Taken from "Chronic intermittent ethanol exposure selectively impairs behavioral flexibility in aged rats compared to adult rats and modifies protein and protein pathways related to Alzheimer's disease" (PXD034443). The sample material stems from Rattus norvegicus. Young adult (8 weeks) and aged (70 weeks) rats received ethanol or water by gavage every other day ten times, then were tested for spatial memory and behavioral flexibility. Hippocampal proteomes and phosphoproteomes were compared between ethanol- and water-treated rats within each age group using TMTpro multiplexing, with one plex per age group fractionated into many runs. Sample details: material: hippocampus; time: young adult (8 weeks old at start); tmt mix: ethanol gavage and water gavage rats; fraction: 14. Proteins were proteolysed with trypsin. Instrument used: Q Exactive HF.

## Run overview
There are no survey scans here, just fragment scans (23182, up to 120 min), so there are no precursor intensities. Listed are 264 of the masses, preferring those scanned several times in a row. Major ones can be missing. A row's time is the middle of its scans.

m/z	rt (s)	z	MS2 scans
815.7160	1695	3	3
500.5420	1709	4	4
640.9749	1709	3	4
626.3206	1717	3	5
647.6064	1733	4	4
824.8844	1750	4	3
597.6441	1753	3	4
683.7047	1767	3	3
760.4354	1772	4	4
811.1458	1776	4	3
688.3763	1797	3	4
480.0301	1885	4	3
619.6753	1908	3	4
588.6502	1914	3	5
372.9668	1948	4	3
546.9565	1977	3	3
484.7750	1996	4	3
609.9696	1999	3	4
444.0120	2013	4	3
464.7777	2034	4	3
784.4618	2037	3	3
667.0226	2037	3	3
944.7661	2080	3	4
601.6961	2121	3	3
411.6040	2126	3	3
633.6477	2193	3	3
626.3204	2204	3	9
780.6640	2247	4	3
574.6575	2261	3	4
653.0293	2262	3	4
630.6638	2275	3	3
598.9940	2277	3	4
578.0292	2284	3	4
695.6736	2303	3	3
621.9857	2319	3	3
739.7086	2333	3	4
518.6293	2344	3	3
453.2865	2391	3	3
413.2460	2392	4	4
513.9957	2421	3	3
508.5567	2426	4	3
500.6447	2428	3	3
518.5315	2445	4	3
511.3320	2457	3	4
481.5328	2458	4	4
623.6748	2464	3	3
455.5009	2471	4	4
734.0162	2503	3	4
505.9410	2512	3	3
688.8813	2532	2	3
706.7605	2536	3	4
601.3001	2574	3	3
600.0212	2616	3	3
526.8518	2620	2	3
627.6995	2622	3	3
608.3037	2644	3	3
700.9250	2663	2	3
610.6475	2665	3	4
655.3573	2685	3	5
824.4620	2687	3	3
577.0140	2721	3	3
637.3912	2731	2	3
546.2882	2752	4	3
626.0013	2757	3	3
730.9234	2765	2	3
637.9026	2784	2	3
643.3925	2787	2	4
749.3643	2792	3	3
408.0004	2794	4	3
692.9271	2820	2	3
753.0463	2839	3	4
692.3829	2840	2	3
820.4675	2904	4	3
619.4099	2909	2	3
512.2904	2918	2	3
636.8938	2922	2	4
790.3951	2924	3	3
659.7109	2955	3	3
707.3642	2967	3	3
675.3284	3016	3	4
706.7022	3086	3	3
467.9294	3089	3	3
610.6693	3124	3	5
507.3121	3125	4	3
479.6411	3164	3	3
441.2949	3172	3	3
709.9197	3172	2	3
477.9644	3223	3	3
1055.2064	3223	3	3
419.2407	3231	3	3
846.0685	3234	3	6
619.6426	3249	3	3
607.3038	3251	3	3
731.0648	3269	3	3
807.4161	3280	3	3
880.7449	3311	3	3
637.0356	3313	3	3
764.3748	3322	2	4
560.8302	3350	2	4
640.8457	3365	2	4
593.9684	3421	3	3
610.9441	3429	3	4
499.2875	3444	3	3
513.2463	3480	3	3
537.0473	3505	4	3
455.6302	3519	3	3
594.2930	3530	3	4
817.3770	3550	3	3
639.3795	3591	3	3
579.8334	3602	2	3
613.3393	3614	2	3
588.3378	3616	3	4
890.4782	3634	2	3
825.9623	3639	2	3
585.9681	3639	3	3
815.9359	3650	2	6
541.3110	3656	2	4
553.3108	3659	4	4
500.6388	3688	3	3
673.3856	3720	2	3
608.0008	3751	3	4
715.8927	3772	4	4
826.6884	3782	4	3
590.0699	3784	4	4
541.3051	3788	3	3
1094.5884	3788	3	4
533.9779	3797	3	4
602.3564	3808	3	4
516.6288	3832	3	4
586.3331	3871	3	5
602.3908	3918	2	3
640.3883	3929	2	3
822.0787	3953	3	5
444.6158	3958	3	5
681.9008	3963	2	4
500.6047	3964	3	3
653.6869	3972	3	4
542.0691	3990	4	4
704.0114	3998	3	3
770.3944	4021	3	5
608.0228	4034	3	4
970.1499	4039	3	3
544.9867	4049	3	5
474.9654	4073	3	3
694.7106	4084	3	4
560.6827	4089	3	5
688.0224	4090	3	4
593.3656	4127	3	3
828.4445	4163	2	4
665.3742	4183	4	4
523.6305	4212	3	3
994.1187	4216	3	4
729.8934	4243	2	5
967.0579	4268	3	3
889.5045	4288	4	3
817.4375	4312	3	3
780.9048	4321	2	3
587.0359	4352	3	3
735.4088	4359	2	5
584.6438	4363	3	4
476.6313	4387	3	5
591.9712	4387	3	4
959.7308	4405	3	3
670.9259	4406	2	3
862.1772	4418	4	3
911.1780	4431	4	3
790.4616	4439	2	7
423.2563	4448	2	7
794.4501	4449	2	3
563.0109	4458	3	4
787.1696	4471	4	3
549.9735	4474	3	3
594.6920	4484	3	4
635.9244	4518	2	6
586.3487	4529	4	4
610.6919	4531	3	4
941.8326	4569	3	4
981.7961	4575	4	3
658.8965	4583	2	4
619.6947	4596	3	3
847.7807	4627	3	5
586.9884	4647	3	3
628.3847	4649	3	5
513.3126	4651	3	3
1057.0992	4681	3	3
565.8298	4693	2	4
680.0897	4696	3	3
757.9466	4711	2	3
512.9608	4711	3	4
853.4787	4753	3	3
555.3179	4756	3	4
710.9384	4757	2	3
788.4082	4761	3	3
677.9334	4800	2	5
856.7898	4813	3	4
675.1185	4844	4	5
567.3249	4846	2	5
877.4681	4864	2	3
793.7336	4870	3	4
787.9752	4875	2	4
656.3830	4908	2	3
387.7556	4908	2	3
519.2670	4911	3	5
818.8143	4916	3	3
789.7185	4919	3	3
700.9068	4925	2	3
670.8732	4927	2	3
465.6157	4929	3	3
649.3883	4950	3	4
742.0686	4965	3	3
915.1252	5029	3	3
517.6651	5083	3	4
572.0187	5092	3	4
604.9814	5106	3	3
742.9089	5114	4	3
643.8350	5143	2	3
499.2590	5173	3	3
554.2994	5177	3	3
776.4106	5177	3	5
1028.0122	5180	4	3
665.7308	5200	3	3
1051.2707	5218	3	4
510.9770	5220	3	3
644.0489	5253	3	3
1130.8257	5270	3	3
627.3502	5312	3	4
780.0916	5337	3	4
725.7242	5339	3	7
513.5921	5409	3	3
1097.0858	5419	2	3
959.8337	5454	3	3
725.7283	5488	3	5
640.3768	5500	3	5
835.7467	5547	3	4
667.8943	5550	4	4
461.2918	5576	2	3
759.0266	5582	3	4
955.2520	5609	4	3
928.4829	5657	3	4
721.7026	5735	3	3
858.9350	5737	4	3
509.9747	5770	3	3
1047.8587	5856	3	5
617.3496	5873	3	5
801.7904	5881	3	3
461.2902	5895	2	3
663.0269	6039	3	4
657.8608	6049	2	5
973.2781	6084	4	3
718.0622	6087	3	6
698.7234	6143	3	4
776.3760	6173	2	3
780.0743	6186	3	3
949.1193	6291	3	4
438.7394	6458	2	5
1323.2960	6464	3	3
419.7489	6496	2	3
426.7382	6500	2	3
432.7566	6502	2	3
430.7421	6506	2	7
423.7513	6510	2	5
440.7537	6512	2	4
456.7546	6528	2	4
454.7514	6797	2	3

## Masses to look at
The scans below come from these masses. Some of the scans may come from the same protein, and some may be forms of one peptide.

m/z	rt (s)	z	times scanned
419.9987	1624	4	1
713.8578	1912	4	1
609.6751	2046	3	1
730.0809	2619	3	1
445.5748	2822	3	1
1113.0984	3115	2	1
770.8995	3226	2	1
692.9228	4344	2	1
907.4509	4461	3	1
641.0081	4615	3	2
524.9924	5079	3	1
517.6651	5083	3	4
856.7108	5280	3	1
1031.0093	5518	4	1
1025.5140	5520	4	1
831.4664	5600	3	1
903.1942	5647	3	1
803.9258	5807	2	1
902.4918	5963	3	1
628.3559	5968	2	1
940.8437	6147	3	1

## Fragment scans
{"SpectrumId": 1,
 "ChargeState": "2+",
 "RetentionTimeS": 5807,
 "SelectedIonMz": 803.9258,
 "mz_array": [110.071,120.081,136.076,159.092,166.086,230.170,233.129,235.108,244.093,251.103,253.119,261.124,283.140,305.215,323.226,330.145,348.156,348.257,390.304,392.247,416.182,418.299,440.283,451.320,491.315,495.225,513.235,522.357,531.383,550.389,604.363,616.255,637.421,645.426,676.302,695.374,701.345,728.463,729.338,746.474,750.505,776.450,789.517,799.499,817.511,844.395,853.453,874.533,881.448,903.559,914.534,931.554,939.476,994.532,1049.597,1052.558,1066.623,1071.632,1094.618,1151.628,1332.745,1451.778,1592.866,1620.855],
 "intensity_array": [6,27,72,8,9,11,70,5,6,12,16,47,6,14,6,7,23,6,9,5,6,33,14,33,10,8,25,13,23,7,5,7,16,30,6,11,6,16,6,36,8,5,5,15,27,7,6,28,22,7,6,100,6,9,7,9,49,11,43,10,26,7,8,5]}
Interpretation: (tmtpro)-LLNTAGGYPYSF [almost certain, 99%]
Source protein: Contactin-associated protein 1 (Cntnap1, P97846)
Assigned peaks:
- F immonium, 120.081
- Y immonium, 136.076
- y1, 166.086
- int(YP-CO), 233.129
- y2-H2O, 235.108
- int(YS), 251.103
- y2, 253.119
- int(YP), 261.124
- intact tag, 305.215
- int(PYS-H2O), 330.145
- int(PYS), 348.156
- a1, 390.304
- y3, 416.182
- b1, 418.299
- y4-H2O, 495.225
- y4, 513.235
- b2, 531.383
- b3, 645.426
- y5, 676.302
- b4-H2O, 728.463
- b4, 746.474
- a5, 789.517
- b5-H2O, 799.499
- b5, 817.511
- b6, 874.533
- a7, 903.559
- b7-NH3, 914.534
- b7, 931.554
- a8, 1066.623
- b8, 1094.618

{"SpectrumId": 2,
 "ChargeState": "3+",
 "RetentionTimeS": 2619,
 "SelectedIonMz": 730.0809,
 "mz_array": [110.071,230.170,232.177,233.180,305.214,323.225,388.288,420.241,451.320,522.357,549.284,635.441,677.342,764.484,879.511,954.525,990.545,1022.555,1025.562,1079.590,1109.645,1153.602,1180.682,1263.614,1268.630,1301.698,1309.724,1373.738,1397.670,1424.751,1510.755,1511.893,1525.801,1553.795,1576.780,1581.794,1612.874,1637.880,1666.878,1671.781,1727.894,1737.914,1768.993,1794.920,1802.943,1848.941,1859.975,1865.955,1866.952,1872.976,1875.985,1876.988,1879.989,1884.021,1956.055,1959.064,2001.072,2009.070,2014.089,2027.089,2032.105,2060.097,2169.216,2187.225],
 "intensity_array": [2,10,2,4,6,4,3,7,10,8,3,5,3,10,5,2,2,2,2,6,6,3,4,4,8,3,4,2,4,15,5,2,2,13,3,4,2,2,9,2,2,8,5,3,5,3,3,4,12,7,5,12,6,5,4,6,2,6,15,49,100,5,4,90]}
Interpretation: (tmtpro)-DEQK(tmtpro)AEDELAK(tmtpro) [almost certain, 99%]
Source protein: Calmodulin-regulated spectrin-associated protein 1 (Camsap1, D3Z8E6)
Assigned peaks:
- intact tag, 305.214
- b1, 420.241
- y1, 451.320
- y2, 522.357
- b2, 549.284
- y3, 635.441
- b3, 677.342
- y4, 764.484
- y5, 879.511
- y6-H2O, 990.545
- y7, 1079.590
- b4, 1109.645
- b5, 1180.682
- b6, 1309.724
- b7, 1424.751
- y8, 1511.893
- a8, 1525.801
- b8, 1553.795
- b9, 1666.878
- b10, 1737.914
- y10, 1768.993

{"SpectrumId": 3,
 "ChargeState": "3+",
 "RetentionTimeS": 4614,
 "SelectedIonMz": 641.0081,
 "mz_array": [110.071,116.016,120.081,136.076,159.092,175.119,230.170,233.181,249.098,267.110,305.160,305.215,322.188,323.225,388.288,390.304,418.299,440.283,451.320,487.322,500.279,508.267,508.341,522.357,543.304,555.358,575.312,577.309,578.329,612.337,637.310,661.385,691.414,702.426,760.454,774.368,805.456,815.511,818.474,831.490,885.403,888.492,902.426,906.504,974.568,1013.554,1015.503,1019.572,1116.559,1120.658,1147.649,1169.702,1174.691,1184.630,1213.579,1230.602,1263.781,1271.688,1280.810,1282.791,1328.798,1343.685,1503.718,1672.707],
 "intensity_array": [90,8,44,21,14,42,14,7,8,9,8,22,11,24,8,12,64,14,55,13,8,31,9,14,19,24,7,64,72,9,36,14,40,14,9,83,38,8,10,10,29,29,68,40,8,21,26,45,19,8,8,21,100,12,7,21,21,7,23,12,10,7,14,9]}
Interpretation: (tmtpro)-IC(cam)LNTLQHEWFR [almost certain, 99%]
Source protein: KN motif and ankyrin repeat domains 1 (Kank1, A0A8I6GML0)
Assigned peaks:
- H immonium, 110.071
- F immonium, 120.081
- W immonium, 159.092
- y1, 175.119
- int(HE-H2O), 249.098
- int(HE), 267.110
- y2-NH3, 305.160
- intact tag, 305.215
- y2, 322.188
- a1, 390.304
- b1, 418.299
- y3, 508.267
- b2, 578.329
- y4, 637.310
- b3, 691.414
- y5, 774.368
- b4, 805.456
- y6-NH3, 885.403
- b5-H2O, 888.492
- y6, 902.426
- b5, 906.504
- y7, 1015.503
- y8, 1116.559
- b7, 1147.649
- y9-NH3, 1213.579
- y9, 1230.602
- y10, 1343.685
- y11, 1503.718

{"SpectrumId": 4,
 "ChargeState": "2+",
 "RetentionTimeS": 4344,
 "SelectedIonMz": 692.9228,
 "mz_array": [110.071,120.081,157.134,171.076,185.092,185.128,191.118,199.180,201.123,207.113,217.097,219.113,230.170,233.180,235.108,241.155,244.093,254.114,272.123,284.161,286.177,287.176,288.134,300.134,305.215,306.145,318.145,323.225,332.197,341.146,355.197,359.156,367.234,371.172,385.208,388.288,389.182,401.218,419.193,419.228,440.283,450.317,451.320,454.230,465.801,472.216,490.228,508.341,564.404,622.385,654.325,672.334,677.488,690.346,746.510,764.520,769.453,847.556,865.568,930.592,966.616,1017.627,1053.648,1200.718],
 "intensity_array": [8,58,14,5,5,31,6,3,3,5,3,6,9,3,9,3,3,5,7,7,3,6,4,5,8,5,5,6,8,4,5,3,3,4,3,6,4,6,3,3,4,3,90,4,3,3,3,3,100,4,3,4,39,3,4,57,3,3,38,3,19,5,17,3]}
Interpretation: IAFSTTSLLK(tmtpro) [almost certain, 99%]
Source protein: Acyl-CoA thioesterase 9 (Acot9, Q5U2X8)
Assigned peaks:
- F immonium, 120.081
- a2, 157.134
- b2, 185.128
- int(AF-CO), 191.118
- int(SL), 201.123
- int(FS-CO), 207.113
- int(FS-H2O), 217.097
- int(AF), 219.113
- int(FS), 235.108
- int(AFS-H2O), 288.134
- intact tag, 305.215
- int(AFS), 306.145
- b3, 332.197
- b4-H2O, 401.218
- b4, 419.228
- y1, 451.320
- y2, 564.404
- y3, 677.488
- b7-H2O, 690.346
- y4-H2O, 746.510
- y4, 764.520
- y5-H2O, 847.556
- y5, 865.568
- y6, 966.616
- y7, 1053.648
- y8, 1200.718

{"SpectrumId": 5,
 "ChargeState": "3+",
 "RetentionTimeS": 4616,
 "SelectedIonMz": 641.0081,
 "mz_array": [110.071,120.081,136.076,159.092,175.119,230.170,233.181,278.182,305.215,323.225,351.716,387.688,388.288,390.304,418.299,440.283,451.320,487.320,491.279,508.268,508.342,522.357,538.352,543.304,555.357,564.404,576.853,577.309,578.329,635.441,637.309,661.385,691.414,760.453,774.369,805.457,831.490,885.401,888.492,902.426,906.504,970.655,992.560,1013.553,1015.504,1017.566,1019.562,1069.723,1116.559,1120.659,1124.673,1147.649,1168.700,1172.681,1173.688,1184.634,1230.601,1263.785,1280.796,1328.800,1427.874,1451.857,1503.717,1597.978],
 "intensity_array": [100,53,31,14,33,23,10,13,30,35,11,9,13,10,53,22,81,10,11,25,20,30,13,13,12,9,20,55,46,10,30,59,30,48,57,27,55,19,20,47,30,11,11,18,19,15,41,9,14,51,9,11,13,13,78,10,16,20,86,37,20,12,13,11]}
The same precursor as scan 3 and at about the same time. Shared peaks include scan 3's y3, y4, y5, y6, y7, y8, y9 and y11.
Interpretation: (tmtpro)-IC(cam)LNTLQHEWFR [almost certain, 99%]
Source protein: KN motif and ankyrin repeat domains 1 (Kank1, A0A8I6GML0)
Assigned peaks:
- H immonium, 110.071
- F immonium, 120.081
- W immonium, 159.092
- y1, 175.119
- intact tag, 305.215
- y5^2+, 387.688
- a1, 390.304
- b1, 418.299
- y3, 508.268
- b2, 578.329
- y4, 637.309
- b3, 691.414
- y5, 774.369
- b4, 805.457
- y6-NH3, 885.401
- b5-H2O, 888.492
- y6, 902.426
- b5, 906.504
- y7, 1015.504
- y8, 1116.559
- b7, 1147.649
- y9, 1230.601
- y11, 1503.717

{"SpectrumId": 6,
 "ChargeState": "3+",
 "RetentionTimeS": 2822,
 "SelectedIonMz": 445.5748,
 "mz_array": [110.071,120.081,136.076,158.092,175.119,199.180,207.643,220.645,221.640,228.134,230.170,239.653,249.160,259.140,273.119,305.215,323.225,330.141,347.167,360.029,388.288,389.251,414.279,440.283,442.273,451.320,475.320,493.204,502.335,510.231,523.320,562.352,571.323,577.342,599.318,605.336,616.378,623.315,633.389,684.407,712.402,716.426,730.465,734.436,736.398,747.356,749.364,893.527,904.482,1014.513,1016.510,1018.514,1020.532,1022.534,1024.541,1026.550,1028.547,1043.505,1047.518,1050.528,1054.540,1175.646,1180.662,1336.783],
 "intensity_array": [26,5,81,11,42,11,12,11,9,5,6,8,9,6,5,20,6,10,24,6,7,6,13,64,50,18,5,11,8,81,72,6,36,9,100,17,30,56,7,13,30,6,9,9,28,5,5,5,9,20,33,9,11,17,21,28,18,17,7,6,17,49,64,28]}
Interpretation: (tmtpro)-YMLLYGDR [almost certain, 99%]
Source protein: Contactin-associated protein 1 (Cntnap1, P97846)
Assigned peaks:
- Y immonium, 136.076
- y1-NH3, 158.092
- y1, 175.119
- y2-NH3, 273.119
- intact tag, 305.215
- y3-NH3, 330.141
- y3, 347.167
- a1, 440.283
- y4-NH3, 493.204
- y4, 510.231
- a2, 571.323
- b2, 599.318
- y5, 623.315
- a3, 684.407
- b3, 712.402
- y6, 736.398

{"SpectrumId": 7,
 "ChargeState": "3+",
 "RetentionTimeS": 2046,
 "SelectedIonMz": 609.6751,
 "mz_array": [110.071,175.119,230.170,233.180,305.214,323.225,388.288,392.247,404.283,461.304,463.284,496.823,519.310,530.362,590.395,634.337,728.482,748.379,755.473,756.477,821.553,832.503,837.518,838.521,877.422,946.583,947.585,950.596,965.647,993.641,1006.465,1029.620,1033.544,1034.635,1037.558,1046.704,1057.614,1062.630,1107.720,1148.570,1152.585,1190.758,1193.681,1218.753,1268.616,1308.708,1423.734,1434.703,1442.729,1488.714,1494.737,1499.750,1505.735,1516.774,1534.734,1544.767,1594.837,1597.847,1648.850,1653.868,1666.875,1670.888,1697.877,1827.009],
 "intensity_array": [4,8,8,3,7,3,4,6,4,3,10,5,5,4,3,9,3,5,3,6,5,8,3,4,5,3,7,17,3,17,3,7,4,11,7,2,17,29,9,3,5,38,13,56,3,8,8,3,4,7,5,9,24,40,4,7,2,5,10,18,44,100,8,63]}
Interpretation: (tmtpro)-EANEETERLK(tmtpro) [about even, 50%]; else (tmtpro)-EAENETERLK(tmtpro) [less likely, 5%]
Source protein: Centrosomal protein of 162 kDa (Cep162, Q4KLH6), if the peptide is right
Assigned peaks for the first candidate:
- intact tag, 305.214
- b4, 748.379
- b5, 877.422
- y5, 950.596
- y6-NH3, 1062.630
- precursor, 1827.009

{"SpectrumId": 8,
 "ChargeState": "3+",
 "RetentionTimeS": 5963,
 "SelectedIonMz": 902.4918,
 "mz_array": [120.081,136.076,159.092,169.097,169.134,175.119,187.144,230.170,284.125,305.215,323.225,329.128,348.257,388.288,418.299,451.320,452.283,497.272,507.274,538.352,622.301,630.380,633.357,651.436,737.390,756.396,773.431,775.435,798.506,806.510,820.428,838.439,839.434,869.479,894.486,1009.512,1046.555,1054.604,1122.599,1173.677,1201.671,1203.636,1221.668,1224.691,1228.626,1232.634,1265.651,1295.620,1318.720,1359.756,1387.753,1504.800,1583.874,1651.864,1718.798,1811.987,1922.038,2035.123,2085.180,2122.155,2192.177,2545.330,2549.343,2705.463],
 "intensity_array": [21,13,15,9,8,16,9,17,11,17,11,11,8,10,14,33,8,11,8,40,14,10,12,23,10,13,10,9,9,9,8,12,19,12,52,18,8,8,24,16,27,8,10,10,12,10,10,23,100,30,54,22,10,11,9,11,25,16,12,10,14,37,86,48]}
Interpretation: (tmtpro)-SDDK(tmtpro)FWPVLDATFVMVAR [almost certain, 99%]
Source protein: Acyl-CoA thioesterase 9 (Acot9, Q5U2X8)
Assigned peaks:
- F immonium, 120.081
- W immonium, 159.092
- y1, 175.119
- intact tag, 305.215
- b2, 507.274
- b3, 622.301
- y8, 894.486
- y9, 1009.512
- b4, 1054.604
- y10, 1122.599
- a5, 1173.677
- b5, 1201.671
- y11, 1221.668
- y12, 1318.720
- a6, 1359.756
- b6, 1387.753
- y13, 1504.800
- b8, 1583.874
- y14, 1651.864
- b10, 1811.987
- precursor, 2705.463

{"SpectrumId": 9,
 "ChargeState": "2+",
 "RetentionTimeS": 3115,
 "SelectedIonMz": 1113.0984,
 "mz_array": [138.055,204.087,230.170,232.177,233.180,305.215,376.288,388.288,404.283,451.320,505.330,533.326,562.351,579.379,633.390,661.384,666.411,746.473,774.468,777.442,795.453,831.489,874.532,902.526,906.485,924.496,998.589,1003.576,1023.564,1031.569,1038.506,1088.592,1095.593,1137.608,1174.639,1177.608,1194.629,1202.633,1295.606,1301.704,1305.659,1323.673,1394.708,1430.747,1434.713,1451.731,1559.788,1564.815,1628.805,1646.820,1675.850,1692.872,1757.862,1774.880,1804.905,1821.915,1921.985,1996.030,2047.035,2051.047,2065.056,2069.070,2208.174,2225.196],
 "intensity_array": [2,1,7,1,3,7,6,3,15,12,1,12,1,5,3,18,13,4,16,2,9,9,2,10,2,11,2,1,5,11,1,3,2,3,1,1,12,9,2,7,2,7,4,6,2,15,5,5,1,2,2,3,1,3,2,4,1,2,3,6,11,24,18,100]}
Interpretation: (tmtpro)-VEQLGAEGNVEESQK(tmtpro) [almost certain, 99%]
Source protein: RNA-binding protein Luc7-like (Luc7l2, B2RYP6)
Assigned peaks:
- intact tag, 305.215
- a1, 376.288
- b1, 404.283
- y1, 451.320
- a2, 505.330
- b2, 533.326
- y2-NH3, 562.351
- y2, 579.379
- a3, 633.390
- b3, 661.384
- y3, 666.411
- a4, 746.473
- b4, 774.468
- y4-H2O, 777.442
- y4, 795.453
- b5, 831.489
- a6, 874.532
- b6, 902.526
- y5-H2O, 906.485
- y5, 924.496
- a7, 1003.576
- y6, 1023.564
- b7, 1031.569
- b8, 1088.592
- y7, 1137.608
- a9, 1174.639
- y8-NH3, 1177.608
- y8, 1194.629
- b9, 1202.633
- b10, 1301.704
- y9-H2O, 1305.659
- y9, 1323.673
- y10, 1394.708
- b11, 1430.747
- y11-NH3, 1434.713
- y11, 1451.731
- b12, 1559.788
- y12, 1564.815
- b13-H2O, 1628.805
- b13, 1646.820
- y13-NH3, 1675.850
- y13, 1692.872
- b14-NH3, 1757.862
- b14, 1774.880
- y14, 1821.915
- precursor, 2225.196

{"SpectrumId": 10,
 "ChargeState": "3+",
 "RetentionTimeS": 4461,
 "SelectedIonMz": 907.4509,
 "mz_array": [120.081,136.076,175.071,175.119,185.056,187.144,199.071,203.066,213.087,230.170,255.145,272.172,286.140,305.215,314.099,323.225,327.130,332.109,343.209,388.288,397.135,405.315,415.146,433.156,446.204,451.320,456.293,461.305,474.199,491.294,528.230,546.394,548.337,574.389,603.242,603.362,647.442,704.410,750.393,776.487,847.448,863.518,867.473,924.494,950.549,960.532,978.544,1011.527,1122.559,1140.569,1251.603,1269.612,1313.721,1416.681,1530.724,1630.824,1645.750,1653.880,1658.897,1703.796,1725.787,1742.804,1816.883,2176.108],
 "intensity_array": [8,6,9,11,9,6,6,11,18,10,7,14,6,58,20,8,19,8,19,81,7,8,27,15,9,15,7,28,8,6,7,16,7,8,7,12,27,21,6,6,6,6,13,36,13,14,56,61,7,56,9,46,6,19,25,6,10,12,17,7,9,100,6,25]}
Interpretation: DSETLK(tmtpro)PDNFEESGYTFIAPR [almost certain, 99%]
Source protein: Voltage-dependent calcium channel subunit alpha-2/delta-1 (Cacna2d1, P54290)
Assigned peaks:
- F immonium, 120.081
- Y immonium, 136.076
- a2, 175.071
- y1, 175.119
- b2-H2O, 185.056
- b2, 203.066
- int(PD), 213.087
- y2-NH3, 255.145
- y2, 272.172
- intact tag, 305.215
- b3-H2O, 314.099
- int(PDN), 327.130
- b3, 332.109
- y3, 343.209
- b4-H2O, 415.146
- b4, 433.156
- y4, 456.293
- int(PDNF), 474.199
- b5-H2O, 528.230
- int(LK(tmtpro)), 546.394
- int(PDNFE), 603.242
- y5, 603.362
- int(TLK(tmtpro)), 647.442
- y6, 704.410
- int(ETLK(tmtpro)), 776.487
- y7, 867.473
- y8, 924.494
- a6, 950.549
- b6-H2O, 960.532
- b6, 978.544
- y9, 1011.527
- y10-H2O, 1122.559
- y10, 1140.569
- y11-H2O, 1251.603
- y11, 1269.612
- y12, 1416.681
- y13, 1530.724
- y14, 1645.750
- y15-NH3, 1725.787
- y15, 1742.804

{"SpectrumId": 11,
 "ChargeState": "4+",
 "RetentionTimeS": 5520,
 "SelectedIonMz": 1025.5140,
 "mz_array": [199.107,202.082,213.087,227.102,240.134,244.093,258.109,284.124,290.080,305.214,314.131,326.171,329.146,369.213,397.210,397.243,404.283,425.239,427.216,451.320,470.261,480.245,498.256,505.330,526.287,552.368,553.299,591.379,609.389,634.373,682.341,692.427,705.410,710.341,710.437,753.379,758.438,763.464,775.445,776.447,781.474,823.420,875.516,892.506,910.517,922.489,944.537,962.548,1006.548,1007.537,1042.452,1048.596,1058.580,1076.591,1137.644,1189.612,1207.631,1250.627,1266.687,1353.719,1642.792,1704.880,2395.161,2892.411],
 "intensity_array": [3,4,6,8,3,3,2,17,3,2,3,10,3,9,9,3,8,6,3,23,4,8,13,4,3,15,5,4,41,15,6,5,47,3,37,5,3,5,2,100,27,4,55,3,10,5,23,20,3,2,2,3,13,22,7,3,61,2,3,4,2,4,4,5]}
Interpretation: (tmtpro)-VTEAAVSNMPEGLTPDLVQEAC(cam)ESELNEATGTK(tmtpro) [almost certain, 99%]
Source protein: Reticulon-4 (Rtn4, Q9JK11)
Assigned peaks:
- int(TP), 199.107
- int(SN), 202.082
- int(PD), 213.087
- int(PE), 227.102
- int(NE), 244.093
- int(QE), 258.109
- int(PEG), 284.124
- int(C(cam)E), 290.080
- intact tag, 305.214
- int(PDL), 326.171
- int(QEA), 329.146
- int(GLTP), 369.213
- int(PEGL), 397.210
- b1, 404.283
- int(PDLV), 425.239
- int(LTPD), 427.216
- y1, 451.320
- int(LVQE), 470.261
- int(PEGLT), 498.256
- b2, 505.330
- y2, 552.368
- int(PDLVQ), 553.299
- y3-H2O, 591.379
- y3, 609.389
- b3, 634.373
- int(PDLVQE), 682.341
- y4-H2O, 692.427
- b4, 705.410
- y4, 710.437
- b5-H2O, 758.438
- y5-H2O, 763.464
- b5, 776.447
- y5, 781.474
- b6, 875.516
- y6-H2O, 892.506
- y6, 910.517
- b7-H2O, 944.537
- b7, 962.548
- y7-H2O, 1006.548
- y7-NH3, 1007.537
- a8, 1048.596
- b8-H2O, 1058.580
- b8, 1076.591
- y8, 1137.644
- b9-H2O, 1189.612
- b9, 1207.631
- y9, 1266.687
- y10, 1353.719
- y12, 1642.792
- b14, 1704.880
- y19, 2395.161
- y24, 2892.411

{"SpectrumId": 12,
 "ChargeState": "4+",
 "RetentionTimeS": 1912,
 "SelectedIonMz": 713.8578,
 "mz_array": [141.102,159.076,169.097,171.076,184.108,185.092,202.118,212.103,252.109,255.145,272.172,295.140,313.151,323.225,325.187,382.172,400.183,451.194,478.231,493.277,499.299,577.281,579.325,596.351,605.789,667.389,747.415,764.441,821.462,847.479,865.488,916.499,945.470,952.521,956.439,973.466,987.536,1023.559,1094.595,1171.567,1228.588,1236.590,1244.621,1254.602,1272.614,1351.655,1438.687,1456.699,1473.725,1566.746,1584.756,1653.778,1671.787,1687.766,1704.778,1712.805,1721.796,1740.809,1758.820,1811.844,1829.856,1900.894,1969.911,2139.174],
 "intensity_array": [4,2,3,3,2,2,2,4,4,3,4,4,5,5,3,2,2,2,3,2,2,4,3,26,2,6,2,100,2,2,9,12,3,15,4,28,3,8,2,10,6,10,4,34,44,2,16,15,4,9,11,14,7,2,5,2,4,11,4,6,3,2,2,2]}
Interpretation: (tmtpro)-NHDSSQPTTPSQSSAASTPAPNLPR [almost certain, 99%]
Source protein: Multivesicular body subunit 12B (Mvb12b, A0A8I6ABB8)
Assigned peaks:
- int(PA-CO), 141.102
- int(SA), 159.076
- int(PA), 169.097
- int(PN-CO), 184.108
- int(PS), 185.092
- int(PN), 212.103
- y2-NH3, 255.145
- y2, 272.172
- int(SQP-H2O), 295.140
- int(SQP), 313.151
- int(PNL), 325.187
- int(SSQP), 400.183
- b6-H2O^2+, 478.231
- int(PAPNL), 493.277
- y4, 499.299
- b8-H2O^2+, 577.281
- y5-NH3, 579.325
- y5, 596.351
- y6, 667.389
- y7-NH3, 747.415
- y7, 764.441
- y8-H2O, 847.479
- y8, 865.488
- a6, 945.470
- y9, 952.521
- b6-NH3, 956.439
- b6, 973.466
- y10, 1023.559
- y11, 1094.595
- b8, 1171.567
- a9, 1244.621
- b9-H2O, 1254.602
- b9, 1272.614
- b10-H2O, 1351.655
- b11-H2O, 1438.687
- b11, 1456.699
- b12-H2O, 1566.746
- b12, 1584.756
- b13-H2O, 1653.778
- b13, 1671.787
- b14-H2O, 1740.809
- b14, 1758.820
- b15-H2O, 1811.844
- b15, 1829.856
- b16, 1900.894
- b17-H2O, 1969.911

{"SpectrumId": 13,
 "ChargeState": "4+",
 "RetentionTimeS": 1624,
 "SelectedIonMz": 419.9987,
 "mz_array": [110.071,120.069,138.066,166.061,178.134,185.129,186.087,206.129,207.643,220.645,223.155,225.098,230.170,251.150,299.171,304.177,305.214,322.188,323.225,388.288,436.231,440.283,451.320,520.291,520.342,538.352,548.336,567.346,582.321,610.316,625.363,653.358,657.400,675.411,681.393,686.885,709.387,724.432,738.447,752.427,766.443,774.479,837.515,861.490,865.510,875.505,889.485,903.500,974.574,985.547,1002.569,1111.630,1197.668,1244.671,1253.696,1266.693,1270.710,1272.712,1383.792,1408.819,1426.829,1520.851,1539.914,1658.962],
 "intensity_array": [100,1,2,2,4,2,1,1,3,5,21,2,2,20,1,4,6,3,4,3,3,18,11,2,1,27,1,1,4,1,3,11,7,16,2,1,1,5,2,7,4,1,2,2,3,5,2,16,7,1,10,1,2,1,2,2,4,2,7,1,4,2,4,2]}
Interpretation: (tmtpro)-HLANYVHSK(tmtpro) [almost certain, 99%]
Source protein: Alpha-galactosidase (Gla, A6IVG1)
Assigned peaks:
- H immonium, 110.071
- int(LA), 185.129
- int(AN), 186.087
- int(HS), 225.098
- int(LAN), 299.171
- intact tag, 305.214
- y1, 451.320
- y2-H2O, 520.342
- y2, 538.352
- y3-H2O, 657.400
- y3, 675.411
- y4, 774.479
- a5, 875.505
- b5, 903.500
- a6, 974.574
- b6-NH3, 985.547
- b6, 1002.569

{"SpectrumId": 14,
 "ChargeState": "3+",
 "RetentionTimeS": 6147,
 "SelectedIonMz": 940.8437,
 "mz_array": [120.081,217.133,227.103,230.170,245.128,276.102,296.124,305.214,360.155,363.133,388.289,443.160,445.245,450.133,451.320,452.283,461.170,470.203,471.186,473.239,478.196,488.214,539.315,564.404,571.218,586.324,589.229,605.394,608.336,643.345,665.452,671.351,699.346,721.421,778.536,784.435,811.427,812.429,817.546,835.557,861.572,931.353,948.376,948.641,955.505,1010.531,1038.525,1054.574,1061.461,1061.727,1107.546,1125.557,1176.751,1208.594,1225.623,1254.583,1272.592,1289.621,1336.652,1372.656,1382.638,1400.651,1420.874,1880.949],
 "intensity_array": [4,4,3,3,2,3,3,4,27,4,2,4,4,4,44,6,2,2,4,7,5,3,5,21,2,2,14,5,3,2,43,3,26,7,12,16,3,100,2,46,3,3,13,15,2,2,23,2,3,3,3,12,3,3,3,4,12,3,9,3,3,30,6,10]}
Interpretation: (tmtpro)-FSC(cam)IPESM(ox)QPFDLLGITIK(tmtpro) [almost certain, 99%]
Source protein: Multivesicular body subunit 12B (Mvb12b, A0A8I6ABB8)
Assigned peaks:
- F immonium, 120.081
- int(PF-CO), 217.133
- int(PE), 227.103
- int(PF), 245.128
- int(M(ox)Q), 276.102
- intact tag, 305.214
- int(PFD), 360.155
- int(SM(ox)Q), 363.133
- y1, 451.320
- b1, 452.283
- int(PESM(ox)), 461.170
- int(PFDL), 473.239
- int(QPFD), 488.214
- b2, 539.315
- y2, 564.404
- int(PFDLL), 586.324
- int(PESM(ox)Q), 589.229
- int(PFDLLG), 643.345
- y3, 665.452
- a3, 671.351
- b3, 699.346
- y4, 778.536
- a4, 784.435
- b4, 812.429
- y5-H2O, 817.546
- y5, 835.557
- y6, 948.641
- a6, 1010.531
- b6, 1038.525
- y7, 1061.727
- b7-H2O, 1107.546
- b7, 1125.557
- y8, 1176.751
- b8-CH4SO, 1208.594
- b8-H2O, 1254.583
- b8, 1272.592
- b9-CH4SO, 1336.652
- a9, 1372.656
- b9-H2O, 1382.638
- b9, 1400.651
- y10, 1420.874

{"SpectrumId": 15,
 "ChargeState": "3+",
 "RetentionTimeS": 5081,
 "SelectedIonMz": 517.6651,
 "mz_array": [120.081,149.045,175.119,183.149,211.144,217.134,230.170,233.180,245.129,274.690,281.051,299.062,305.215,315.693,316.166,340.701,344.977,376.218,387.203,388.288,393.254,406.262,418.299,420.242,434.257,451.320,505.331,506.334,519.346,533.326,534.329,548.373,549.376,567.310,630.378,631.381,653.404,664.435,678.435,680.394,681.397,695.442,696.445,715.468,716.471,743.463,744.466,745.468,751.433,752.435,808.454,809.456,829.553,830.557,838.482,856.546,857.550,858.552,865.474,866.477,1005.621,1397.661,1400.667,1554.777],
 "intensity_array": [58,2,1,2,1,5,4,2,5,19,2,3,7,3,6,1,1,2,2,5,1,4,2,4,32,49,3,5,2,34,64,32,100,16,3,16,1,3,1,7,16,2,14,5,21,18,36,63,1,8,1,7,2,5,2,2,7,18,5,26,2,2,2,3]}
Interpretation: (tmtpro)-EVPLIFPK(tmtpro) [almost certain, 99%]
Source protein: Acyl-CoA thioesterase 9 (Acot9, Q5U2X8)
Assigned peaks:
- F immonium, 120.081
- y2^2+, 274.690
- intact tag, 305.215
- a1, 406.262
- b1, 434.257
- y1, 451.320
- a2, 505.331
- b2, 533.326
- y2, 548.373
- b3, 630.378
- y3, 695.442
- a4, 715.468
- b4, 743.463
- b5, 856.546

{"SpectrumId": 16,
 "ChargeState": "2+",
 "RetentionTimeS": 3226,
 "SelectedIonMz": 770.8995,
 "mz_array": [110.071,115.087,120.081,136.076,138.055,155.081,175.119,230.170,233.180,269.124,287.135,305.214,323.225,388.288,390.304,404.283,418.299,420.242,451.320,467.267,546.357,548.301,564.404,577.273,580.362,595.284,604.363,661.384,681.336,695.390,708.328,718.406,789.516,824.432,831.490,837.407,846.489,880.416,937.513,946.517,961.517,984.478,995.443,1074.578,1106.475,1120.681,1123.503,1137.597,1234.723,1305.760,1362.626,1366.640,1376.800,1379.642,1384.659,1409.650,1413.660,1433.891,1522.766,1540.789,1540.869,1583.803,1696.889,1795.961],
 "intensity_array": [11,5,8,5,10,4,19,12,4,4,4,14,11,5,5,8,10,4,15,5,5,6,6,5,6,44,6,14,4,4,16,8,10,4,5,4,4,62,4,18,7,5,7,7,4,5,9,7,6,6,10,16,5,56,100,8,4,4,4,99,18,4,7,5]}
Interpretation: (tmtpro)-LQDGLDQYER [almost certain, 99%]
Source protein: RCG57700, isoform CRA_a (Armh3, A6JHK3)
Assigned peaks:
- Y immonium, 136.076
- y1, 175.119
- y2-NH3, 287.135
- intact tag, 305.214
- a1, 390.304
- b1, 418.299
- b2, 546.357
- y4-H2O, 577.273
- y4, 595.284
- b3, 661.384
- b4, 718.406
- b5, 831.490
- y7, 880.416
- b6, 946.517
- y8, 995.443
- b7, 1074.578
- y9-NH3, 1106.475
- y9, 1123.503
- precursor, 1540.789
Likely interfering peptide: (tmtpro)-VAELEDEK(tmtpro) (2+, m/z 770.94): y1 451.320, y2 580.362, b3 604.363, y3 695.390, y4 824.432, b5 846.489, y5 937.513, b6 961.517, y7 1137.597

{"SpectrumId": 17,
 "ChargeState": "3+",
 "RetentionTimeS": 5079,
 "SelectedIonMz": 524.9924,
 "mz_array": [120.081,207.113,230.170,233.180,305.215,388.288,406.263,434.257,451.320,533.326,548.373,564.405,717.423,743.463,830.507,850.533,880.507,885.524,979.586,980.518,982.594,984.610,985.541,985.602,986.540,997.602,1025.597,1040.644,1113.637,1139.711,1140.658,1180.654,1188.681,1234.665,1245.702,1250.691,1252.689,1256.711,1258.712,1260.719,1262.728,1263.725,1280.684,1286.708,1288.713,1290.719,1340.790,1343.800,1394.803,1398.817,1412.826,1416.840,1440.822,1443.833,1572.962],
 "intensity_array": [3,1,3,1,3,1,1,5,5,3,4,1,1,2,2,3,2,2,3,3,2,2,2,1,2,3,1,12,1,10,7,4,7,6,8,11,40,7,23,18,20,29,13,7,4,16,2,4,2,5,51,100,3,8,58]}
Interpretation: none found

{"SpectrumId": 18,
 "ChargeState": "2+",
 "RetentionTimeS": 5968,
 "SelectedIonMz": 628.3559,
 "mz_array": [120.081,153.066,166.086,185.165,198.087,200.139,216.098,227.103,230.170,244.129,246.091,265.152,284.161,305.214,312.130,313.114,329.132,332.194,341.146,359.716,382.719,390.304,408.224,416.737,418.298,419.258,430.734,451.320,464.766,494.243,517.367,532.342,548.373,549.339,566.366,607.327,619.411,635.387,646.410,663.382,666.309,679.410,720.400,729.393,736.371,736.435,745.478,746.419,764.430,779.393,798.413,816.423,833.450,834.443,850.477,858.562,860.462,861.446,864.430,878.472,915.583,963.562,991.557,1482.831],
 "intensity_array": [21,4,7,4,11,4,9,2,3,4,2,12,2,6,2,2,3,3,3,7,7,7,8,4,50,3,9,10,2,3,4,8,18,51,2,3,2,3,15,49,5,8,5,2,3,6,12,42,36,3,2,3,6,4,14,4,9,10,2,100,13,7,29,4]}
Interpretation: (tmtpro)-LMNTNLVF [almost certain, 99%]
Source protein: Voltage-dependent calcium channel subunit alpha-2/delta-1 (Cacna2d1, P54290)
Assigned peaks:
- F immonium, 120.081
- y1, 166.086
- int(NT-H2O), 198.087
- int(NT), 216.098
- int(MN), 246.091
- y2, 265.152
- intact tag, 305.214
- a1, 390.304
- b1, 418.298
- b2, 549.339
- a3, 635.387
- b3, 663.382
- a4, 736.435
- b4-H2O, 746.419
- b4, 764.430
- a5, 850.477
- b5-H2O, 860.462
- b5-NH3, 861.446
- b5, 878.472
- a6, 963.562
- b6, 991.557

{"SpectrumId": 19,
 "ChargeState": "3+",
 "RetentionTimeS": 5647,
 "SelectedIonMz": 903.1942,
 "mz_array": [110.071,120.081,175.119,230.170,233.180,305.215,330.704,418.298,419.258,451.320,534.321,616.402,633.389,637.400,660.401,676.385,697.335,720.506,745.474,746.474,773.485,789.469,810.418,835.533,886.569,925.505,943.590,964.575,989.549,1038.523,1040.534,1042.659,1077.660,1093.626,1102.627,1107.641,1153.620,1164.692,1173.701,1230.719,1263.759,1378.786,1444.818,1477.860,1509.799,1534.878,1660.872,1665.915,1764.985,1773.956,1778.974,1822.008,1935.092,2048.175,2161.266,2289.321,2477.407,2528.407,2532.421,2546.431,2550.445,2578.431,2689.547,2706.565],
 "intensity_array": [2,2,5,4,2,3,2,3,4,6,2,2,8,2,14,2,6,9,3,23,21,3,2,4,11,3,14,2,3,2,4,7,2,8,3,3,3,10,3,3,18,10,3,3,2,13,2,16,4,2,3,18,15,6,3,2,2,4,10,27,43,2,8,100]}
Interpretation: (tmtpro)-NQLILGVMGVDVSLEDIK(tmtpro)R [almost certain, 99%]
Source protein: Voltage-dependent calcium channel subunit alpha-2/delta-1 (Cacna2d1, P54290)
Assigned peaks:
- y1, 175.119
- intact tag, 305.215
- b1, 419.258
- b3, 660.401
- y3, 720.506
- b4, 773.485
- y4, 835.533
- b5, 886.569
- b6, 943.590
- y5, 964.575
- b7, 1042.659
- y6, 1077.660
- y7, 1164.692
- b8, 1173.701
- b9, 1230.719
- y8, 1263.759
- y9, 1378.786
- b11, 1444.818
- y10, 1477.860
- y11, 1534.878
- y12, 1665.915
- y13, 1764.985
- y14, 1822.008
- y15, 1935.092
- y16, 2048.175
- y17, 2161.266
- y18, 2289.321
Likely interfering peptide: (tmtpro)-ASAVLPPTC(cam)IQLLDSSNWK(tmtpro) (3+, m/z 903.50): y1 451.320, b3 534.321, b4 633.389, y2 637.400, b5 746.474, y5 925.505, y6 1040.534, y7 1153.620

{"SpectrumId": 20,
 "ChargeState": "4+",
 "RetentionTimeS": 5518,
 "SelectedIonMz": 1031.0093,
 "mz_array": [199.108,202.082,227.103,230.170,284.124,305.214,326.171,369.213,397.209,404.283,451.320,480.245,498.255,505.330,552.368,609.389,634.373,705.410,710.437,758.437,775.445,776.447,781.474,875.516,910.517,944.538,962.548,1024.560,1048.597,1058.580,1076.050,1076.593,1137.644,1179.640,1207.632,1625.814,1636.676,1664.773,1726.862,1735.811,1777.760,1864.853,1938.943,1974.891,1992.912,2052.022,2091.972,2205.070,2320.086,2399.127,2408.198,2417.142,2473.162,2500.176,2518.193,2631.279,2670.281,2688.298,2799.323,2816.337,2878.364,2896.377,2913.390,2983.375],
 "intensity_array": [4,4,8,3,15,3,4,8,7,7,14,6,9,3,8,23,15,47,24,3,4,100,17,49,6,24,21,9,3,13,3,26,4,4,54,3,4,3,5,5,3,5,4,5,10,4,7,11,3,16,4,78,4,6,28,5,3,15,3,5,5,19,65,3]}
Compared with scan 11, this peptide measures about 21.98 Da heavier. Recurring here: scan 11's b9, y1, y2, y3, y4, y5, y6 and y8. Shifted by that mass: that scan's y12 to 1664.773, y19 to 2417.142.
Interpretation: (tmtpro)-VTEAAVSNMPEGLTPDLVQEAC(cam)ESELNEATGTK(tmtpro) + a sodium ion in place of a proton (+21.982 Da) (site open) [highly likely, 90%]
Source protein: Reticulon-4 (Rtn4, Q9JK11)
Assigned peaks:
- int(TP), 199.108
- int(SN), 202.082
- int(PE), 227.103
- int(PEG), 284.124
- intact tag, 305.214
- int(PDL), 326.171
- int(GLTP), 369.213
- int(PEGL), 397.209
- b1, 404.283
- y1, 451.320
- int(PEGLT), 498.255
- b2, 505.330
- y2, 552.368
- y3, 609.389
- b3, 634.373
- b4, 705.410
- y4, 710.437
- b5-H2O, 758.437
- b5, 776.447
- y5, 781.474
- b6, 875.516
- y6, 910.517
- b7-H2O, 944.538
- b7, 962.548
- y7, 1024.560
- a8, 1048.597
- b8-H2O, 1058.580
- b8, 1076.593
- y8, 1137.644
- a9, 1179.640
- b9, 1207.632
- y12, 1664.773
- y13, 1735.811
- y14, 1864.853
- y15-H2O, 1974.891
- y15, 1992.912
- y16, 2091.972
- y17, 2205.070
- y18, 2320.086
- y19-H2O, 2399.127
- y19, 2417.142
- y20-H2O, 2500.176
- y20, 2518.193
- y21, 2631.279
- y22-H2O, 2670.281
- y22, 2688.298
- y23-H2O, 2799.323
- y24-H2O, 2896.377

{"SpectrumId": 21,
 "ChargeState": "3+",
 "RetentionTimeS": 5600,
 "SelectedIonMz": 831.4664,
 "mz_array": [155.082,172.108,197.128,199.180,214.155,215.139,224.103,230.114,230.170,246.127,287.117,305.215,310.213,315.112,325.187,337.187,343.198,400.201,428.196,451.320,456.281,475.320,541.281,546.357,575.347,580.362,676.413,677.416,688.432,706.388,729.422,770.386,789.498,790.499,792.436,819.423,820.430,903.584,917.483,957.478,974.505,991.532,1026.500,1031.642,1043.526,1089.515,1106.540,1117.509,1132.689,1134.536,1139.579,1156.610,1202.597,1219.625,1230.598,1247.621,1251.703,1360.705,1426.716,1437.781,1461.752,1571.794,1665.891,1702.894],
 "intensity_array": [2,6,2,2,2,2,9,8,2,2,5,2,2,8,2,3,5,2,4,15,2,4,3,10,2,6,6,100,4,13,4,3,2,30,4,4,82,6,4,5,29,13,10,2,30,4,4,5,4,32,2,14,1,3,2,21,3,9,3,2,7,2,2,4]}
Interpretation: (tmtpro)-GLAC(cam)NPGC(cam)IITQILPEK(tmtpro) [almost certain, 99%]
Source protein: Alpha-galactosidase (Gla, A6IVG1)
Assigned peaks:
- int(PG), 155.082
- int(IT-H2O), 197.128
- int(IT), 215.139
- int(TQ), 230.114
- intact tag, 305.215
- int(PGC(cam)), 315.112
- int(ITQ-H2O), 325.187
- int(ITQ), 343.198
- int(PGC(cam)I), 428.196
- y1, 451.320
- int(IITQ), 456.281
- b2, 475.320
- int(PGC(cam)II), 541.281
- b3, 546.357
- y2, 580.362
- y3, 677.416
- b4, 706.388
- y4, 790.499
- a5, 792.436
- b5, 820.430
- y5, 903.584
- b6, 917.483
- b7-NH3, 957.478
- b7, 974.505
- y6, 1031.642
- a8, 1106.540
- b8-NH3, 1117.509
- y7, 1132.689
- b8, 1134.536
- a9, 1219.625
- b9-NH3, 1230.598
- b9, 1247.621
- b10, 1360.705
- b11, 1461.752
- b12-H2O, 1571.794
- b13, 1702.894

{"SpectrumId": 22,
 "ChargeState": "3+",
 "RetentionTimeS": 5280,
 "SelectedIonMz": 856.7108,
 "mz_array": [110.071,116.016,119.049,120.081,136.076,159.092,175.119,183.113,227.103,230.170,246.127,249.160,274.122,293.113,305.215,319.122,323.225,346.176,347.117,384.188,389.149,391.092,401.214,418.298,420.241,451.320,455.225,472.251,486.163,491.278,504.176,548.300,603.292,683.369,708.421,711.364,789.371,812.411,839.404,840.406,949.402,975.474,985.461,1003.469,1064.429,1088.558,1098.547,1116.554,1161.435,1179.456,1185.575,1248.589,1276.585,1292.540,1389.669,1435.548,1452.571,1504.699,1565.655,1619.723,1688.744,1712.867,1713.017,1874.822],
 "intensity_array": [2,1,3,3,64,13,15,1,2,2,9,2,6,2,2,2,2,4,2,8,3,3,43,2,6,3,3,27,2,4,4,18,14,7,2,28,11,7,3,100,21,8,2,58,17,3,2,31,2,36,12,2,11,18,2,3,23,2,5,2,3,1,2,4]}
Interpretation: (tmtpro)-DAGYEYLC(cam)IDDC(cam)WMAPER [almost certain, 99%]
Source protein: Alpha-galactosidase (Gla, A6IVG1)
Assigned peaks:
- Y immonium, 136.076
- W immonium, 159.092
- y1, 175.119
- int(PE), 227.103
- int(LC(cam)-CO), 246.127
- int(LC(cam)), 274.122
- int(YE), 293.113
- intact tag, 305.215
- int(C(cam)W-CO), 319.122
- int(C(cam)W), 347.117
- y3-NH3, 384.188
- int(C(cam)ID), 389.149
- int(DDC(cam)), 391.092
- y3, 401.214
- b1, 420.241
- y4-NH3, 455.225
- y4, 472.251
- b2, 491.278
- int(C(cam)IDD), 504.176
- b3, 548.300
- y5, 603.292
- a4, 683.369
- b4, 711.364
- y6, 789.371
- a5, 812.411
- b5, 840.406
- y7, 949.402
- a6, 975.474
- b6-H2O, 985.461
- b6, 1003.469
- y8, 1064.429
- a7, 1088.558
- b7-H2O, 1098.547
- b7, 1116.554
- y9-H2O, 1161.435
- y9, 1179.456
- a8, 1248.589
- b8, 1276.585
- y10, 1292.540
- b9, 1389.669
- y11-NH3, 1435.548
- y11, 1452.571
- b10, 1504.699
- y12, 1565.655
- b11, 1619.723

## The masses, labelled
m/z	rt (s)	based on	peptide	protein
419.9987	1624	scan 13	(tmtpro)-HLANYVHSK(tmtpro)	Gla
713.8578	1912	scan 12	(tmtpro)-NHDSSQPTTPSQSSAASTPAPNLPR	Mvb12b
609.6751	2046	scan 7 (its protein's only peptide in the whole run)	(tmtpro)-EANEETERLK(tmtpro) (uncertain)	Cep162, if the peptide is right (rests on one peptide)
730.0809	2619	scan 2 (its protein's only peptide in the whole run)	(tmtpro)-DEQK(tmtpro)AEDELAK(tmtpro)	Camsap1 (rests on one peptide)
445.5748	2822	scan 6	(tmtpro)-YMLLYGDR	Cntnap1
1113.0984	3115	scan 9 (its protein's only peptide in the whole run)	(tmtpro)-VEQLGAEGNVEESQK(tmtpro)	Luc7l2 (rests on one peptide)
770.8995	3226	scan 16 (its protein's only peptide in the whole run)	(tmtpro)-LQDGLDQYER	Armh3 (rests on one peptide)
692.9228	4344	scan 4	IAFSTTSLLK(tmtpro)	Acot9
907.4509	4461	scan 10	DSETLK(tmtpro)PDNFEESGYTFIAPR	Cacna2d1
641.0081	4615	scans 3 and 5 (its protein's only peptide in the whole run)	(tmtpro)-IC(cam)LNTLQHEWFR	Kank1 (rests on one peptide)
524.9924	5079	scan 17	unlabelled	-
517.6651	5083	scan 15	(tmtpro)-EVPLIFPK(tmtpro)	Acot9
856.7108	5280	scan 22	(tmtpro)-DAGYEYLC(cam)IDDC(cam)WMAPER	Gla
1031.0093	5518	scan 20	(tmtpro)-VTEAAVSNMPEGLTPDLVQEAC(cam)ESELNEATGTK(tmtpro) with a sodium ion in place of a proton (+21.982 Da) (unlocalised)	Rtn4
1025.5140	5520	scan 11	(tmtpro)-VTEAAVSNMPEGLTPDLVQEAC(cam)ESELNEATGTK(tmtpro)	Rtn4
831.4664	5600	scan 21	(tmtpro)-GLAC(cam)NPGC(cam)IITQILPEK(tmtpro)	Gla
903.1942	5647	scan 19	(tmtpro)-NQLILGVMGVDVSLEDIK(tmtpro)R	Cacna2d1
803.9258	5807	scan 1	(tmtpro)-LLNTAGGYPYSF	Cntnap1
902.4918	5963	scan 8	(tmtpro)-SDDK(tmtpro)FWPVLDATFVMVAR	Acot9
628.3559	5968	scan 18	(tmtpro)-LMNTNLVF	Cacna2d1
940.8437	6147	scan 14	(tmtpro)-FSC(cam)IPESM(ox)QPFDLLGITIK(tmtpro)	Mvb12b

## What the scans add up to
- Scans 1 and 6: 2 peptides of Contactin-associated protein 1 (Cntnap1, P97846). These scans cover residues 101-108 and 683-694 of its 1381 residues.
- Scans 4, 8 and 15: 3 peptides of Acyl-CoA thioesterase 9 (Acot9, Q5U2X8). These scans cover residues 189-206, 241-250 and 400-407 of its 439 residues.
- Scans 10, 18 and 19: 3 peptides of Voltage-dependent calcium channel subunit alpha-2/delta-1 (Cacna2d1, P54290). These scans cover residues 480-498, 632-652 and 996-1003 of its 1091 residues.
- Scans 12 and 14: 2 peptides of Multivesicular body subunit 12B (Mvb12b, A0A8I6ABB8). These scans cover residues 195-219 and 263-281 of its 317 residues.
- Scans 13, 21 and 22: 3 peptides of Alpha-galactosidase (Gla, A6IVG1). These scans cover residues 85-102, 121-129 and 377-393 of its 421 residues.